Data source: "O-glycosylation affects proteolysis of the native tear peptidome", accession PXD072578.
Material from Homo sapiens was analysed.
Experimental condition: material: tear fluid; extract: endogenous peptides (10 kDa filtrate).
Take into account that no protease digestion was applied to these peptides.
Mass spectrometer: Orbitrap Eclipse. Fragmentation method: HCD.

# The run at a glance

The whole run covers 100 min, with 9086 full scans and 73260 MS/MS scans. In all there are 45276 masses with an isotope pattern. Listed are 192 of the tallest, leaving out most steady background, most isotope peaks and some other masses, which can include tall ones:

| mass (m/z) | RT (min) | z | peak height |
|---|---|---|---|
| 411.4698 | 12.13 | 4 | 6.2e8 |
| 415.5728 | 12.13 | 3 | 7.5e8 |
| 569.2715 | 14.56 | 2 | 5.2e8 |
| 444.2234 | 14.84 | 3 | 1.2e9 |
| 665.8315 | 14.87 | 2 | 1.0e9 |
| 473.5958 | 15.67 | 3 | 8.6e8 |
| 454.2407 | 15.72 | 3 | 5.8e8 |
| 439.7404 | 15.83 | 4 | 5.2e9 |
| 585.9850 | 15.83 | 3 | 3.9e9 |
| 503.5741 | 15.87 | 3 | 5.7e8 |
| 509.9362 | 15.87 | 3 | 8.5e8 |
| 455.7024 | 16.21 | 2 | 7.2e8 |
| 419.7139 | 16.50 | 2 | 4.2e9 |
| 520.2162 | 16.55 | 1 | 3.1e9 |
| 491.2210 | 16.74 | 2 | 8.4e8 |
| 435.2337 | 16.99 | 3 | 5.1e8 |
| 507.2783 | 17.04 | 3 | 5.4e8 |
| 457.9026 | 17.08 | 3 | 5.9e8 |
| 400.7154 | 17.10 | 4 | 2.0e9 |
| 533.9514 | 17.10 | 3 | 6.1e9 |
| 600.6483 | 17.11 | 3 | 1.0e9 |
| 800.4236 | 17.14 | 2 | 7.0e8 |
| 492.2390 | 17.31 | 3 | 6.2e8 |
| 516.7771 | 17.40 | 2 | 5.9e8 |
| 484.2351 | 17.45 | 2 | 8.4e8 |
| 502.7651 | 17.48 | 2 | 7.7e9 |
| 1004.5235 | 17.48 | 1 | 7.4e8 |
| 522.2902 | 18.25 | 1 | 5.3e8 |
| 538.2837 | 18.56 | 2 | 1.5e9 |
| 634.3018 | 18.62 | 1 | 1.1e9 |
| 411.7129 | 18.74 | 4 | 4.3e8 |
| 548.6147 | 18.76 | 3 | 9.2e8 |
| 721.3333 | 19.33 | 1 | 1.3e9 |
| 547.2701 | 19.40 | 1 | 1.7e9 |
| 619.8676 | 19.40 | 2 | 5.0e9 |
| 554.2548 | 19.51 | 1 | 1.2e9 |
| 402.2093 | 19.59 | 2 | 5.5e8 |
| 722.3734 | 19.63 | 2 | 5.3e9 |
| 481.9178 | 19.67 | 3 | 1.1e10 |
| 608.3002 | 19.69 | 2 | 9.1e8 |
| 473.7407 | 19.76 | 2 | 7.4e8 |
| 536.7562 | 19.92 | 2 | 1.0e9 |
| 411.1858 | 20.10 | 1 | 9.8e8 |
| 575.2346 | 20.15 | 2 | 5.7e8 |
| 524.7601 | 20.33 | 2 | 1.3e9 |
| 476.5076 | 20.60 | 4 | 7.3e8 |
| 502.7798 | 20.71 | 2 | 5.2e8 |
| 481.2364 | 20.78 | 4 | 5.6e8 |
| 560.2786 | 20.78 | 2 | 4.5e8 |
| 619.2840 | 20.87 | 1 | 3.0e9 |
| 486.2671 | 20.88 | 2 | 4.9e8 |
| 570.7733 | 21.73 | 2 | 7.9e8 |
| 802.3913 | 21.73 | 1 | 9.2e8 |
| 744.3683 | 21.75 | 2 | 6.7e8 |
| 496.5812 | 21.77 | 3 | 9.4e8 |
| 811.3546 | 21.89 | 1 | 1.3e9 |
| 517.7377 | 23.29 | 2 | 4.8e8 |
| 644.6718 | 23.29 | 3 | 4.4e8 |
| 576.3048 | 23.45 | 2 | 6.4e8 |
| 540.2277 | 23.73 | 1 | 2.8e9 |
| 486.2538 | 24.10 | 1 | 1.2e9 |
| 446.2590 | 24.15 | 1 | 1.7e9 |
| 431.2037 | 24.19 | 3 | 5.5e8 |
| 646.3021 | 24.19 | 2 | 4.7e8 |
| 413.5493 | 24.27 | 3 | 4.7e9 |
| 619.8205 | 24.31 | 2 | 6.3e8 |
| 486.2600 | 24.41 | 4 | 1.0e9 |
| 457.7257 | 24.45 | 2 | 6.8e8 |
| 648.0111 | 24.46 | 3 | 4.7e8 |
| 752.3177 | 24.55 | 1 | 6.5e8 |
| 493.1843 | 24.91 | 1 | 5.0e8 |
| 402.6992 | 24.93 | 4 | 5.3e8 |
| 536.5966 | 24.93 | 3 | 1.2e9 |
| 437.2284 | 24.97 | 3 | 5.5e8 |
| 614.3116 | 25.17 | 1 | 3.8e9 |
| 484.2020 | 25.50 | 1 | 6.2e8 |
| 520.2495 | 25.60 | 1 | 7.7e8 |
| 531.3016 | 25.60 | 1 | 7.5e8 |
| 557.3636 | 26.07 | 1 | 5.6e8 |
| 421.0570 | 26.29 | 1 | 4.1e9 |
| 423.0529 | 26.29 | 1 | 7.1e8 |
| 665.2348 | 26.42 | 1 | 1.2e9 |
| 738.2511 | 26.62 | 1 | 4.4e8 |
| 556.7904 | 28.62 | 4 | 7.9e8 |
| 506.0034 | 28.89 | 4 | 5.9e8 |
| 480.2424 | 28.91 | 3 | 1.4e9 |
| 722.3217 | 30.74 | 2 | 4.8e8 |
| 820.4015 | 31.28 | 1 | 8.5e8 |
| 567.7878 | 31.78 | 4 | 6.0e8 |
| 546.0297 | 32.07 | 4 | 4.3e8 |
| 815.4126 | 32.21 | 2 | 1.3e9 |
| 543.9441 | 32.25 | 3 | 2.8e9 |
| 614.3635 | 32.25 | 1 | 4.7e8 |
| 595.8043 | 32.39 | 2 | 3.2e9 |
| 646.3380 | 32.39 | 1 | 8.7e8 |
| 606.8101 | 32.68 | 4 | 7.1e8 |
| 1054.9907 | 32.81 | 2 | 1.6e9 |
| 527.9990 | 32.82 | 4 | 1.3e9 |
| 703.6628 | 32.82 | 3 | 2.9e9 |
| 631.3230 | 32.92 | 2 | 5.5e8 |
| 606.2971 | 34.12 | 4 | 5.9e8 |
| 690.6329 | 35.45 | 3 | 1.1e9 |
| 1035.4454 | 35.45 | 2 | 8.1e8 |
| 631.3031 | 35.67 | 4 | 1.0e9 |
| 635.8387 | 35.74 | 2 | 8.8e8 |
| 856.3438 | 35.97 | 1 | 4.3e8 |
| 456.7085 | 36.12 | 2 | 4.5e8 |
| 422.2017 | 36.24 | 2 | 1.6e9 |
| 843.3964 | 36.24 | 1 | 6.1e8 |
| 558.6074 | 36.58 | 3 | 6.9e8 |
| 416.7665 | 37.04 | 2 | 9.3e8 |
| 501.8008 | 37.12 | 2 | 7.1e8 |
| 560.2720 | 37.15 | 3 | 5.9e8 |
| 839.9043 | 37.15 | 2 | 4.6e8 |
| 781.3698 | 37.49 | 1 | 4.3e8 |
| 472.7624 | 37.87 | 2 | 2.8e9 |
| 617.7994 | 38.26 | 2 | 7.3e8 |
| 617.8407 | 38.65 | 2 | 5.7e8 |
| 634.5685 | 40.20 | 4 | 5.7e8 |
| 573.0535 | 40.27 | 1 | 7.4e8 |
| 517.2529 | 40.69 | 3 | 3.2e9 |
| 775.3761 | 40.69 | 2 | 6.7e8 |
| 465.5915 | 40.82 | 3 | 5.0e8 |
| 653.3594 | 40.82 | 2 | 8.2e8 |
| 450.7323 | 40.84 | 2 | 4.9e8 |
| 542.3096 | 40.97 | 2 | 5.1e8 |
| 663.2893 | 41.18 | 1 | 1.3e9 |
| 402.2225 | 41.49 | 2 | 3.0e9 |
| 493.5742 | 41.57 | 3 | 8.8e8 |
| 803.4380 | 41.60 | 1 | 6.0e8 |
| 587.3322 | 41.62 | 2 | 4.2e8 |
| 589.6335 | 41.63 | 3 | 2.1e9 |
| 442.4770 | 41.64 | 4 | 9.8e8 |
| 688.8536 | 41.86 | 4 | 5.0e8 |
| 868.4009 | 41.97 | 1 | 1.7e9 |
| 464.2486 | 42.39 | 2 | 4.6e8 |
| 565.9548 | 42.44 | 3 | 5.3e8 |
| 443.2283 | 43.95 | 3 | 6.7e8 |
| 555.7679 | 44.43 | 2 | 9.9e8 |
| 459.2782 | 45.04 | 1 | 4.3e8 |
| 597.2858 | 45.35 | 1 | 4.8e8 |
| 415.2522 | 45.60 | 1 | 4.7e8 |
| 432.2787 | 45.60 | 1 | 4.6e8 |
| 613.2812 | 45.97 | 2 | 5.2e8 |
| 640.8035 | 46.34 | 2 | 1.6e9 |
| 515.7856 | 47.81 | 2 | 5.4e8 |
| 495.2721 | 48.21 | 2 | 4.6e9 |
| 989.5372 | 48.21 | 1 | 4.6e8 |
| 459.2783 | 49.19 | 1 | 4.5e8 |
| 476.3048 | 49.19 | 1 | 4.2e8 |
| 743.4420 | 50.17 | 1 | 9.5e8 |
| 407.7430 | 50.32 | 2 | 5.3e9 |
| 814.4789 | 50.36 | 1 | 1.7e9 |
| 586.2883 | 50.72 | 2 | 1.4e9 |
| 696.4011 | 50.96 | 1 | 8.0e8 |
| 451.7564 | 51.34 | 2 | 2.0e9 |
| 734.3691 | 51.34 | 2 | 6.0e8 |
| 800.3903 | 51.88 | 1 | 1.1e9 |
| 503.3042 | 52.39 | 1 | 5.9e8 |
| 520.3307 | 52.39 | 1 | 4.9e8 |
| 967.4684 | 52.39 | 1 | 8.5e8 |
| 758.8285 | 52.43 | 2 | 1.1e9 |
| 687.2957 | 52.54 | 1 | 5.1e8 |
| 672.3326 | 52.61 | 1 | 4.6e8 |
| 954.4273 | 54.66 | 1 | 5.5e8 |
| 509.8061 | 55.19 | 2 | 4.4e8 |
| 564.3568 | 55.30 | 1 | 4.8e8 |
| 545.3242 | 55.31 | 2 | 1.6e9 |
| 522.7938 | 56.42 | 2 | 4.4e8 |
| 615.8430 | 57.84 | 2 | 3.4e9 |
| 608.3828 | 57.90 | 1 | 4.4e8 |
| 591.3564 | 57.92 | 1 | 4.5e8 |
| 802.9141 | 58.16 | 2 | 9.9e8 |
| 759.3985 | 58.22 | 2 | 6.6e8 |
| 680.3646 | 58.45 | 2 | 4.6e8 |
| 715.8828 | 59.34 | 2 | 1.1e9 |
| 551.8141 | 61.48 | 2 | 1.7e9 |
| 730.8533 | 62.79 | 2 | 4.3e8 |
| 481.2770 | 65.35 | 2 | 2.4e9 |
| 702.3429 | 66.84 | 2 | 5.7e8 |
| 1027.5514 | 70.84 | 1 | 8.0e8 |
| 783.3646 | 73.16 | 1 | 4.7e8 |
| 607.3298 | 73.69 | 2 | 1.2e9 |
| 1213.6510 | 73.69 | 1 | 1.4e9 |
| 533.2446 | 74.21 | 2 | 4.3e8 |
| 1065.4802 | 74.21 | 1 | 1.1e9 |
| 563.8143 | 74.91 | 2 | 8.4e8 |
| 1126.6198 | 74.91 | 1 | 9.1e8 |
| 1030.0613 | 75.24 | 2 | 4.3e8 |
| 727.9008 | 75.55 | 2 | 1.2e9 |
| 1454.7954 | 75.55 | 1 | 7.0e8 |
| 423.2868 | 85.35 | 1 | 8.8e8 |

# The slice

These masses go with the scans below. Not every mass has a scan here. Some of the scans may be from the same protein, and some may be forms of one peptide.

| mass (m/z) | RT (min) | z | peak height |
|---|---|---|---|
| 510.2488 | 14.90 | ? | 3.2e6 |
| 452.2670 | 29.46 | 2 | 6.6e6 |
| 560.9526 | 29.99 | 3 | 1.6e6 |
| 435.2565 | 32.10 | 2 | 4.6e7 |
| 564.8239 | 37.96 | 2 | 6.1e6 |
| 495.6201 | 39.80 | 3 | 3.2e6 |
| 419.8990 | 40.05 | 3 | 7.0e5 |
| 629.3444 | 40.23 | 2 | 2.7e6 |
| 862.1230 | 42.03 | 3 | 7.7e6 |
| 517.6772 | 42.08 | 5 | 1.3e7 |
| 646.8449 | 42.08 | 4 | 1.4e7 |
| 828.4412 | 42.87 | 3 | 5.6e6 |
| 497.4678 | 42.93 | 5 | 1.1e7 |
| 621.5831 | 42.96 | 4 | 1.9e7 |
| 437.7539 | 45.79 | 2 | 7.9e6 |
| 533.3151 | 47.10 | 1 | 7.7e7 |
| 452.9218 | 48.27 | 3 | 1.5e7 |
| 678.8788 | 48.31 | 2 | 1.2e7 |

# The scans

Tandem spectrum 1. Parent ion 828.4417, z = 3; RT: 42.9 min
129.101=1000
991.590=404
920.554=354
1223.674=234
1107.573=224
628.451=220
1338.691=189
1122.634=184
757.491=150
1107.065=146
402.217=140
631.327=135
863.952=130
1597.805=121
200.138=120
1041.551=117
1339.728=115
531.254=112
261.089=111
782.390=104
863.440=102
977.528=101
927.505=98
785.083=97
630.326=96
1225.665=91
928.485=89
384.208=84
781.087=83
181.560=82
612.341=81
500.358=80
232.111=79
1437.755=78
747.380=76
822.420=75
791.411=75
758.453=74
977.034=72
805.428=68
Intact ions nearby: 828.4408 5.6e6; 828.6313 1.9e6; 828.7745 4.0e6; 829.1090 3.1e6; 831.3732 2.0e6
First choice: AAKMEVKKC[Carbamidomethyl]VDTMAYEKRVLI - firm
Interpreted peaks:
  991.590 y8
  920.554 y7
  1223.674 y10
  1107.573 y18^2 isotope
  628.451 y5
  1338.691 y11
  1122.634 y9
  757.491 y6
  1107.065 y18^2
  402.217 b4
  1597.805 y13
  200.138 int AK
  1041.551 y17^2
  531.254 b5
  261.089 int ME
  782.390 b14^2
  863.440 y14^2
  977.528 y16^2 isotope
  927.505 y15^2
  630.326 b6
  384.208 b4-18
  781.087 y19^3
  612.341 y10^2
  500.358 y4
  1437.755 y12
  977.034 y16^2

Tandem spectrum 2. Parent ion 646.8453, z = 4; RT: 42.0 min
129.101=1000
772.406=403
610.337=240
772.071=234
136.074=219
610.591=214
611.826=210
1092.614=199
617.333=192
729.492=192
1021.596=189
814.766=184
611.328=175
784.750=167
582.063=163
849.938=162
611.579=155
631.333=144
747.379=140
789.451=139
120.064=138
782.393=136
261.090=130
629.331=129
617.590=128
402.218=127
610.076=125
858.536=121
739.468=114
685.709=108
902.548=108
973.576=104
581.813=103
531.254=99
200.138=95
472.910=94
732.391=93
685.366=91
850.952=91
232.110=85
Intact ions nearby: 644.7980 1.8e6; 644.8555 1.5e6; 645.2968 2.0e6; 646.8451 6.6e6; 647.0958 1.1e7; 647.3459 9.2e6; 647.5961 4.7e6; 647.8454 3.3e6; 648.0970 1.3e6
Compared with scan 1, the neutral mass is about 101.05 Da heavier. Shared peaks include scan 1's b4, b5 and b14^2. Shifted by that mass, divided by the ion's charge: scan 1's y5 to 729.492 (y6 here), y6 to 858.536 (y7 here), y7 to 1021.596 (y8 here), y19^3 to 814.766 (y20^3 here).
First choice: AAKMEVKKC[Carbamidomethyl]VDTMAYEKRVLIT - good
Interpreted peaks:
  772.406 y19^3 isotope
  772.071 y19^3
  136.074 immonium Y
  611.826 y20^4 2nd isotope
  729.492 y6
  1021.596 y8
  814.766 y20^3
  611.328 y20^4
  784.750 b20^3
  849.938 y14^2
  611.579 y20^4 isotope
  120.064 y1
  782.393 b14^2
  402.218 b4
  858.536 y7
  531.254 b5
  685.366 y17^3

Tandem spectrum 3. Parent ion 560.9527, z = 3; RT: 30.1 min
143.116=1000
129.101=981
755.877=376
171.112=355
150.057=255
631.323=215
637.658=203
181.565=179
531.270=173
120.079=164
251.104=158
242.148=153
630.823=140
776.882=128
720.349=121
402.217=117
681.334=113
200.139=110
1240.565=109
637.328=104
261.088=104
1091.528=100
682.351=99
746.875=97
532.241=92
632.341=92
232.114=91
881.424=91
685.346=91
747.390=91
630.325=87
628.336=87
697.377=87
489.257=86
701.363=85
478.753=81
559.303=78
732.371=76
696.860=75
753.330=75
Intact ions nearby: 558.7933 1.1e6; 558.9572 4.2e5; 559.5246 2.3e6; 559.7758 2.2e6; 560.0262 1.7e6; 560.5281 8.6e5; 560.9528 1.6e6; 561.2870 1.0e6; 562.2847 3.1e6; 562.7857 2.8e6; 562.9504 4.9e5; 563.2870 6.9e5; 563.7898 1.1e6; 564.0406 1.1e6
First choice: AVAAKMEVKKC[Carbamidomethyl]VDTM - firm
Interpreted peaks:
  143.116 a2
  755.877 y13^2
  171.112 b2
  150.057 y1
  251.104 y2
  242.148 b3
  720.349 y12^2
  402.217 int AAKM
  200.139 int AK
  1240.565 y10
  261.088 int ME
  1091.528 y9-18
  746.875 y13-18^2
  881.424 y7
  701.363 b7
  753.330 y6

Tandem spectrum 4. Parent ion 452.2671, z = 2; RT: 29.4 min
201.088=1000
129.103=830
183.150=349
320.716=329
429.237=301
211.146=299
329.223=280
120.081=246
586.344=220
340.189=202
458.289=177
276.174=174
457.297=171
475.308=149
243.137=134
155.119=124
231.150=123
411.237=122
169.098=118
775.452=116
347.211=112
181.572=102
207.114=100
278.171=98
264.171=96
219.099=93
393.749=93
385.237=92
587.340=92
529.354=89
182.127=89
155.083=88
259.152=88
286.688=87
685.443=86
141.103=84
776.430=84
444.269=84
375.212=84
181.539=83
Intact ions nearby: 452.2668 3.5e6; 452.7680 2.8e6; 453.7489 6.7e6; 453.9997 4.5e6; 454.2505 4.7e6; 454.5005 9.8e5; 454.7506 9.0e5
First choice: KFKAPLEA - good
Interpreted peaks:
  201.088 y2-18
  429.237 y4
  120.081 immonium F
  340.189 int PLE
  276.174 b2
  457.297 b4-18
  475.308 b4
  775.452 y7
  347.211 int FKA
  278.171 b5-17^2
  219.099 y2
  286.688 b5^2
  685.443 b6

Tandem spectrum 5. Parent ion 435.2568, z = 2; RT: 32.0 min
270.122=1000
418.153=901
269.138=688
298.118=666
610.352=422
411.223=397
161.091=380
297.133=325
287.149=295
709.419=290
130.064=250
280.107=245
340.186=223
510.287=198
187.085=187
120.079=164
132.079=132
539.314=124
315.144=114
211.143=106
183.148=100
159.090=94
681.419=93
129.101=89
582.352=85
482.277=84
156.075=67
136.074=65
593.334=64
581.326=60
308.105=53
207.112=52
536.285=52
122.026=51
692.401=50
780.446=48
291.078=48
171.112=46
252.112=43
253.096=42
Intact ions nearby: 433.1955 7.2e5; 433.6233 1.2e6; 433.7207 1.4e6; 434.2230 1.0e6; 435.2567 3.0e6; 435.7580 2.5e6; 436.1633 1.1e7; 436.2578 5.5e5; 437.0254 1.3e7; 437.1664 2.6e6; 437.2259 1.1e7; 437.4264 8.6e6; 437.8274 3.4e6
First choice: KAPLEAVAA - good
Interpreted peaks:
  610.352 b6
  161.091 y2
  709.419 b7
  539.314 b5
  582.352 a6

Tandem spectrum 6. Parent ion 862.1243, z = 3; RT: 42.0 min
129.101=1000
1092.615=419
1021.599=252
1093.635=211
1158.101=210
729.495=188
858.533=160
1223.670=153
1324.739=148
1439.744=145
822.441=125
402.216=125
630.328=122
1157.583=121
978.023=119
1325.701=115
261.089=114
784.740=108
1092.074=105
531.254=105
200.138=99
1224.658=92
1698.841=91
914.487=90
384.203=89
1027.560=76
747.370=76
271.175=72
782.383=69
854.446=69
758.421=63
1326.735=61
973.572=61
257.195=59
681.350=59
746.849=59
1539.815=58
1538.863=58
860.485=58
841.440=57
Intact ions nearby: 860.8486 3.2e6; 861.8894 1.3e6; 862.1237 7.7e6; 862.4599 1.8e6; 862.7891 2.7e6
The same neutral mass as scan 2, at another charge and at about the same time. Shared peaks include scan 2's b4, b5, b14^2, y6, y7 and y8.
First choice: AAKMEVKKC[Carbamidomethyl]VDTMAYEKRVLIT - firm
Interpreted peaks:
  1021.599 y8
  729.495 y6
  858.533 y7
  1223.670 y10
  1324.739 y11
  1439.744 y12
  402.216 b4
  630.328 b6
  1157.583 y19^2
  978.023 y16^2
  261.089 int ME
  1092.074 y18^2
  531.254 b5
  200.138 int AK
  1224.658 b21-17^2
  1698.841 y14
  384.203 b4-18
  1027.560 y17^2
  271.175 b3
  782.383 b14^2
  758.421 b7
  257.195 int KK
  681.350 b12^2

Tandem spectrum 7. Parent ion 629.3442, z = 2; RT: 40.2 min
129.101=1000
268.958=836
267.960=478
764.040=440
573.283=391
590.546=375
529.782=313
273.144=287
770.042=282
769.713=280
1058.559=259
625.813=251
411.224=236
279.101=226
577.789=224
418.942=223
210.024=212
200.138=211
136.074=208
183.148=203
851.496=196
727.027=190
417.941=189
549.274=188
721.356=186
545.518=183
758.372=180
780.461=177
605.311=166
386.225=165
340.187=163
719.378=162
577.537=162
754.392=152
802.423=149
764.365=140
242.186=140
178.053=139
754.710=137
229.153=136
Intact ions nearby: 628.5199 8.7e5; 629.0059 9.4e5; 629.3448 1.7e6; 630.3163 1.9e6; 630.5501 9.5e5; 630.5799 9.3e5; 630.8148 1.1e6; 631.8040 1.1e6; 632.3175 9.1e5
First choice: KAPLEAVAAKME - firm
Interpreted peaks:
  529.782 y10^2
  1058.559 y10
  279.101 y2
  200.138 b2
  851.496 b9
  549.274 y5
  780.461 b8
  719.378 y7

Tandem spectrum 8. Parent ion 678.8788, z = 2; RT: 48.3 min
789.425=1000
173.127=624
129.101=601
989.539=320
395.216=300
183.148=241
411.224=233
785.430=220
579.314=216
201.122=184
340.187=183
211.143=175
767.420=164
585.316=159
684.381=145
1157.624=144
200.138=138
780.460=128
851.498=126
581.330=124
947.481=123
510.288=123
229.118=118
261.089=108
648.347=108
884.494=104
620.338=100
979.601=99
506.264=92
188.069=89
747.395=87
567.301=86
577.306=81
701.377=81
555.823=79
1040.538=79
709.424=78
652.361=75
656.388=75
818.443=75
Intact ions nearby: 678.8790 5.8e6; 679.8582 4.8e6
Relative to scan 7, this peptide measures about 99.07 Da heavier. Recurring here: that scan's b2, b8 and b9. Shifted by that mass, divided by the ion's charge: that scan's y5 to 648.347 (y6 here), y7 to 818.443 (y8 here), y10 to 1157.624 (y11 here), y10^2 to 579.314 (y11^2 here).
First choice: KAPLEAVAAKMEV - firm
Interpreted peaks:
  411.224 int APLE
  579.314 y11^2
  340.187 int PLE
  1157.624 y11
  200.138 b2
  780.460 b8
  851.498 b9
  581.330 int PLEAVA
  947.481 y9
  229.118 y2-18
  648.347 y6
  620.338 b12^2
  979.601 b10
  506.264 y4
  747.395 y7
  577.306 y5
  555.823 b11^2
  709.424 b7
  818.443 y8

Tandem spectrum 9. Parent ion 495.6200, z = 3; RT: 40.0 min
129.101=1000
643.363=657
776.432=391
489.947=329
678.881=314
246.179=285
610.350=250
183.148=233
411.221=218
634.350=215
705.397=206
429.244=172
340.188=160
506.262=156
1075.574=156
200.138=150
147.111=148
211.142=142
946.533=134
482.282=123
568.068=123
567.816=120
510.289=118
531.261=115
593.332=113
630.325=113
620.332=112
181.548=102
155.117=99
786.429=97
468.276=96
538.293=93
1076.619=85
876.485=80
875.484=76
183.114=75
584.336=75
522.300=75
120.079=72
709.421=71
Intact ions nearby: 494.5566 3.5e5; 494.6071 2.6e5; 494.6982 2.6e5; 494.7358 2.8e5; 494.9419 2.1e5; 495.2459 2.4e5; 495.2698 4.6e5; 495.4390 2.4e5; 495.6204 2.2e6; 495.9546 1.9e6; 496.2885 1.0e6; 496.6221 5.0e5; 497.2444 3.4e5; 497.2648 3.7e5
Compared with scan 8, this peptide measures about 128.10 Da heavier. The peaks in common include scan 8's b2, b7 and b12^2. Moved by the same mass: that scan's y4 to 634.350 (y5 here), y5 to 705.397 (y6 here), y6 to 776.432 (y7 here), y7 to 875.484 (y8 here), y8 to 946.533 (y9 here).
First choice: KAPLEAVAAKMEVK - firm
Interpreted peaks:
  129.101 y1-18
  643.363 y12^2
  776.432 y7
  489.947 precursor-17^3
  678.881 y13^2
  246.179 y2
  610.350 b6
  183.148 int PL-28
  411.221 int APLE
  634.350 y5
  705.397 y6
  429.244 y8-18^2
  506.262 y4
  1075.574 y10
  200.138 b2
  147.111 y1
  211.142 int PL
  946.533 y9
  510.289 int PLEAV
  593.332 b6-17
  620.332 b12^2
  538.293 y10^2
  876.485 y8 isotope
  875.484 y8
  183.114 b2-17
  709.421 b7

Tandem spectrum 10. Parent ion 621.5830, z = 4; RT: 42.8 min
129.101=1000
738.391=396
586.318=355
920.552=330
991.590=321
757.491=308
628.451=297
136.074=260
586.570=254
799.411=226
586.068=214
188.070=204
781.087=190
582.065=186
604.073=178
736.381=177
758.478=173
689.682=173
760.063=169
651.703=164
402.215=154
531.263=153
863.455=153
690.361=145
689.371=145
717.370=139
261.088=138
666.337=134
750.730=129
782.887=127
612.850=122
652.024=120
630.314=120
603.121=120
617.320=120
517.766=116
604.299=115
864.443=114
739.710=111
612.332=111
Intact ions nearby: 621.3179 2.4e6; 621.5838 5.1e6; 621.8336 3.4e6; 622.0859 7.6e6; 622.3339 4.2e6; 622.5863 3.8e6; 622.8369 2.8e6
Same neutral mass as scan 1, at another charge and at about the same time. Recurring here: that scan's b4, b5, y5, y6, y7, y8, y14^2 and y19^3.
First choice: AAKMEVKKC[Carbamidomethyl]VDTMAYEKRVLI - firm
Interpreted peaks:
  738.391 y18^3
  586.318 y19^4 isotope
  920.552 y7
  991.590 y8
  757.491 y6
  628.451 y5
  136.074 immonium Y
  586.570 y19^4 2nd isotope
  799.411 y13^2
  586.068 y19^4
  781.087 y19^3
  651.703 y16^3
  402.215 b4
  531.263 b5
  863.455 y14^2
  617.320 precursor-17^4

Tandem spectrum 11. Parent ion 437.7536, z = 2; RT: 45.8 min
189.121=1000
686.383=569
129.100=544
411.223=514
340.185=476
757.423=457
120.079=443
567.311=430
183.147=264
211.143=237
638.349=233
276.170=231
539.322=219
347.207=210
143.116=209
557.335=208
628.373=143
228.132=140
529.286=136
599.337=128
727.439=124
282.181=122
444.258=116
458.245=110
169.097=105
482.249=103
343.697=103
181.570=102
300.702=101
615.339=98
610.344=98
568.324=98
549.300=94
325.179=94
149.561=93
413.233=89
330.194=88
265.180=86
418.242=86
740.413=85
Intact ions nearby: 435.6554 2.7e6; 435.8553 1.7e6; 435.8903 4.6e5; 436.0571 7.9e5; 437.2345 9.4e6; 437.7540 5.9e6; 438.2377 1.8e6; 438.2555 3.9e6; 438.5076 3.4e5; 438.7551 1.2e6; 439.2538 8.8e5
First choice: FKAPLEAV - firm
Interpreted peaks:
  189.121 y2
  686.383 b6
  411.223 int APLE
  340.185 int PLE
  757.423 b7
  120.079 immonium F
  183.147 int PL-28
  211.143 int PL
  276.170 b2
  347.207 b3
  557.335 b5
  599.337 y6
  727.439 y7
  282.181 int APL
  444.258 b4
  169.097 int AP
  343.697 b6^2
  413.233 y4-18

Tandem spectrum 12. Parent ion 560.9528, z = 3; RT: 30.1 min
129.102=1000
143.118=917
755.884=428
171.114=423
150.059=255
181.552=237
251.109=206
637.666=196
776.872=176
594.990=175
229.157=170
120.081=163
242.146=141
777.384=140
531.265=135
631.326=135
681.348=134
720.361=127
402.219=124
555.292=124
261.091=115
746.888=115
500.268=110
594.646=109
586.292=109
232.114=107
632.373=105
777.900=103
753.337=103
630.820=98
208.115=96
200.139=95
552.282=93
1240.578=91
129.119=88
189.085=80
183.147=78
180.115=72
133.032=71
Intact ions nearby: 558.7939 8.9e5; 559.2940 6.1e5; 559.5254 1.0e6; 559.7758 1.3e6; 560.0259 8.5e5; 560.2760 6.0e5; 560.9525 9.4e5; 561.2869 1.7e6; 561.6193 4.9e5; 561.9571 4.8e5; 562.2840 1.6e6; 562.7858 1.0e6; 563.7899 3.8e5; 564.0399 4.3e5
The same precursor as scan 3 and at about the same time. Recurring here: scan 3's b2, b3, y1, y2, y6, y10, y12^2 and y13^2.
First choice: AVAAKMEVKKC[Carbamidomethyl]VDTM - good
Interpreted peaks:
  143.118 a2
  755.884 y13^2
  171.114 b2
  150.059 y1
  251.109 y2
  242.146 b3
  720.361 y12^2
  402.219 int AAKM
  555.292 b6-17
  746.888 y13-18^2
  753.337 y6
  1240.578 y10

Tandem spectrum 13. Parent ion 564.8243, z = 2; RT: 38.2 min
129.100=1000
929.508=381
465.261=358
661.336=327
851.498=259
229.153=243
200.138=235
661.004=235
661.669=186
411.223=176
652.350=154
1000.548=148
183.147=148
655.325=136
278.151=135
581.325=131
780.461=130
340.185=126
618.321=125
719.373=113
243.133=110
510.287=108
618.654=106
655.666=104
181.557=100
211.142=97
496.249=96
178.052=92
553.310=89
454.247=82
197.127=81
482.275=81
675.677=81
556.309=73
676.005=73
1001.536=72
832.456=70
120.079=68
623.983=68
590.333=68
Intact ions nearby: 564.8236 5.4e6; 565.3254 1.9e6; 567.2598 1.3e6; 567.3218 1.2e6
Against scan 7, the neutral mass is about 129.04 Da lighter. Shared peaks include that scan's b2, b8 and b9. Moved by the same mass, divided by the ion's charge: that scan's y7 to 590.333 (y6 here), y10 to 929.508 (y9 here), y10^2 to 465.261 (y9^2 here).
First choice: KAPLEAVAAKM - firm
Interpreted peaks:
  929.508 y9
  465.261 y9^2
  851.498 b9
  200.138 b2
  411.223 int APLE
  1000.548 y10
  278.151 y2
  581.325 int PLEAVA
  780.461 b8
  340.185 int PLE
  719.373 y7
  510.287 int PLEAV
  556.309 precursor-17^2
  832.456 y8
  590.333 y6

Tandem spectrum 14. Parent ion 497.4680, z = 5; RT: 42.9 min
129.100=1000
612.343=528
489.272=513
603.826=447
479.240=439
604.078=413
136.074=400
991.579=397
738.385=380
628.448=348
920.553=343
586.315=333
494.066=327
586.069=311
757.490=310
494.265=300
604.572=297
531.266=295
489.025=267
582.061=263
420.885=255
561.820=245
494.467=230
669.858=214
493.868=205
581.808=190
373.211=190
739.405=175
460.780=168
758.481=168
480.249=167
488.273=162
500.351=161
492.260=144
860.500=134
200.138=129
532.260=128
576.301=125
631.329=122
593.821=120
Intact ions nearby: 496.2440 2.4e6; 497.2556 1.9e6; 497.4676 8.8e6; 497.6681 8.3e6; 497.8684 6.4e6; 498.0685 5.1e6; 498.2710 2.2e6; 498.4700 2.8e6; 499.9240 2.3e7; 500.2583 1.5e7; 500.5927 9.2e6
Same neutral mass as scan 1, in a different charge state and at about the same time. Shared peaks include scan 1's y4, y5, y6, y7 and y10^2.
First choice: AAKMEVKKC[Carbamidomethyl]VDTMAYEKRVLI - firm
Interpreted peaks:
  612.343 y10^2
  603.826 y10-17^2
  136.074 immonium Y
  738.385 y18^3
  628.448 y5
  920.553 y7
  494.066 precursor-17^5
  757.490 y6
  494.265 precursor-17^5 isotope
  420.885 b11^3
  561.820 y9^2
  494.467 precursor-17^5 2nd isotope
  669.858 y11^2
  493.868 precursor-18^5
  460.780 y7^2
  500.351 y4
  200.138 int AK

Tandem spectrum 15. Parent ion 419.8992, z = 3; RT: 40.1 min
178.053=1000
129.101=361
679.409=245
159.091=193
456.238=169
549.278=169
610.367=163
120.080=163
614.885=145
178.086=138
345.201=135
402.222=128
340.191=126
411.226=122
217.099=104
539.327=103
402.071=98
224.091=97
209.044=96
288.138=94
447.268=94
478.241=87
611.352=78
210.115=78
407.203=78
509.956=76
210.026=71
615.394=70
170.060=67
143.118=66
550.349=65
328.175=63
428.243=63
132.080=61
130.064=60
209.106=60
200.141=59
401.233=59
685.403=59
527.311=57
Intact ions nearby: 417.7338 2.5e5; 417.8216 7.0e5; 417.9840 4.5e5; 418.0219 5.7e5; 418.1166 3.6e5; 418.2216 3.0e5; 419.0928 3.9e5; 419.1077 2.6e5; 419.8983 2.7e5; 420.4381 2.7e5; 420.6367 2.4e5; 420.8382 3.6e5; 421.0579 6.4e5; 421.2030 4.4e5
Compared with scan 8, the neutral mass is about 99.07 Da lighter. The peaks in common include scan 8's b2. Shifted by that mass: scan 8's b7 to 610.367 (b6 here), y4 to 407.203 (y3 here), y5 to 478.241 (y4 here), y6 to 549.278 (y5 here).
First choice: KAPLEAVAAKME - good
Interpreted peaks:
  549.278 y5
  610.367 b6
  539.327 b5
  478.241 y4
  407.203 y3
  200.141 b2

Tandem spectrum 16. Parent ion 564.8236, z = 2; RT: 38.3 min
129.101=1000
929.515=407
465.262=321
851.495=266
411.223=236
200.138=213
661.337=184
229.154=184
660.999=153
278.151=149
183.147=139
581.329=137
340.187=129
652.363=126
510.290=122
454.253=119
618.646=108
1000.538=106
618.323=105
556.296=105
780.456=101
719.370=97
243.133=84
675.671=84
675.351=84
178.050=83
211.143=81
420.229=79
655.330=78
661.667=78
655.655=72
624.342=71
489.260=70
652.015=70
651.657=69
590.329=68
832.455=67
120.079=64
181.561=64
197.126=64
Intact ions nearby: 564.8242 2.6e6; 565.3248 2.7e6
The same precursor as scan 13 and at about the same time. Shared peaks include scan 13's b9, y2, y6, y7, y8, y9, y9^2 and y10.
First choice: KAPLEAVAAKM - firm
Interpreted peaks:
  929.515 y9
  465.262 y9^2
  851.495 b9
  411.223 int APLE
  200.138 b2
  278.151 y2
  581.329 int PLEAVA
  340.187 int PLE
  510.290 int PLEAV
  1000.538 y10
  780.456 b8
  719.370 y7
  420.229 y4
  590.329 y6
  832.455 y8

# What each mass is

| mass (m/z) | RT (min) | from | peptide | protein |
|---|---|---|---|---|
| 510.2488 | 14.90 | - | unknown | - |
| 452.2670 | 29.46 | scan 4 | KFKAPLEA | SCGB1D1 |
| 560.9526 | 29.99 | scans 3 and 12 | AVAAKMEVKKC[Carbamidomethyl]VDTM | SCGB1D1 |
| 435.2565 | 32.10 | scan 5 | KAPLEAVAA | SCGB1D1 |
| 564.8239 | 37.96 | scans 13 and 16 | KAPLEAVAAKM | SCGB1D1 |
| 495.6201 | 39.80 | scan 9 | KAPLEAVAAKMEVK | SCGB1D1 |
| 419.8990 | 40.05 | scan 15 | KAPLEAVAAKME | SCGB1D1 |
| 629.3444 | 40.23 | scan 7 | KAPLEAVAAKME | SCGB1D1 |
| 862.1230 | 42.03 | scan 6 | AAKMEVKKC[Carbamidomethyl]VDTMAYEKRVLIT | SCGB1D1 |
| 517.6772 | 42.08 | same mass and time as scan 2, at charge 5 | AAKMEVKKC[Carbamidomethyl]VDTMAYEKRVLIT | SCGB1D1 |
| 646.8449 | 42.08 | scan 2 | AAKMEVKKC[Carbamidomethyl]VDTMAYEKRVLIT | SCGB1D1 |
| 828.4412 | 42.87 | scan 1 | AAKMEVKKC[Carbamidomethyl]VDTMAYEKRVLI | SCGB1D1 |
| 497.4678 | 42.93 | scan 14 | AAKMEVKKC[Carbamidomethyl]VDTMAYEKRVLI | SCGB1D1 |
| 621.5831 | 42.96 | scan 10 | AAKMEVKKC[Carbamidomethyl]VDTMAYEKRVLI | SCGB1D1 |
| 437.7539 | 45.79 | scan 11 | FKAPLEAV | SCGB1D1 |
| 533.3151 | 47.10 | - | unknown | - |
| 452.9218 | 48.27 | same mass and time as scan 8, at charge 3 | KAPLEAVAAKMEV | SCGB1D1 |
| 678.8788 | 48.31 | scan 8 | KAPLEAVAAKMEV | SCGB1D1 |

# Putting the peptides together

- Scans 1, 2, 3, 4, 5, 6, 7, 8, 9, 10, 11, 12, 13, 14, 15 and 16: 10 peptides of Secretoglobin family 1D member 1 (SCGB1D1, O95968). These scans cover residues 48-78 of its 90 residues.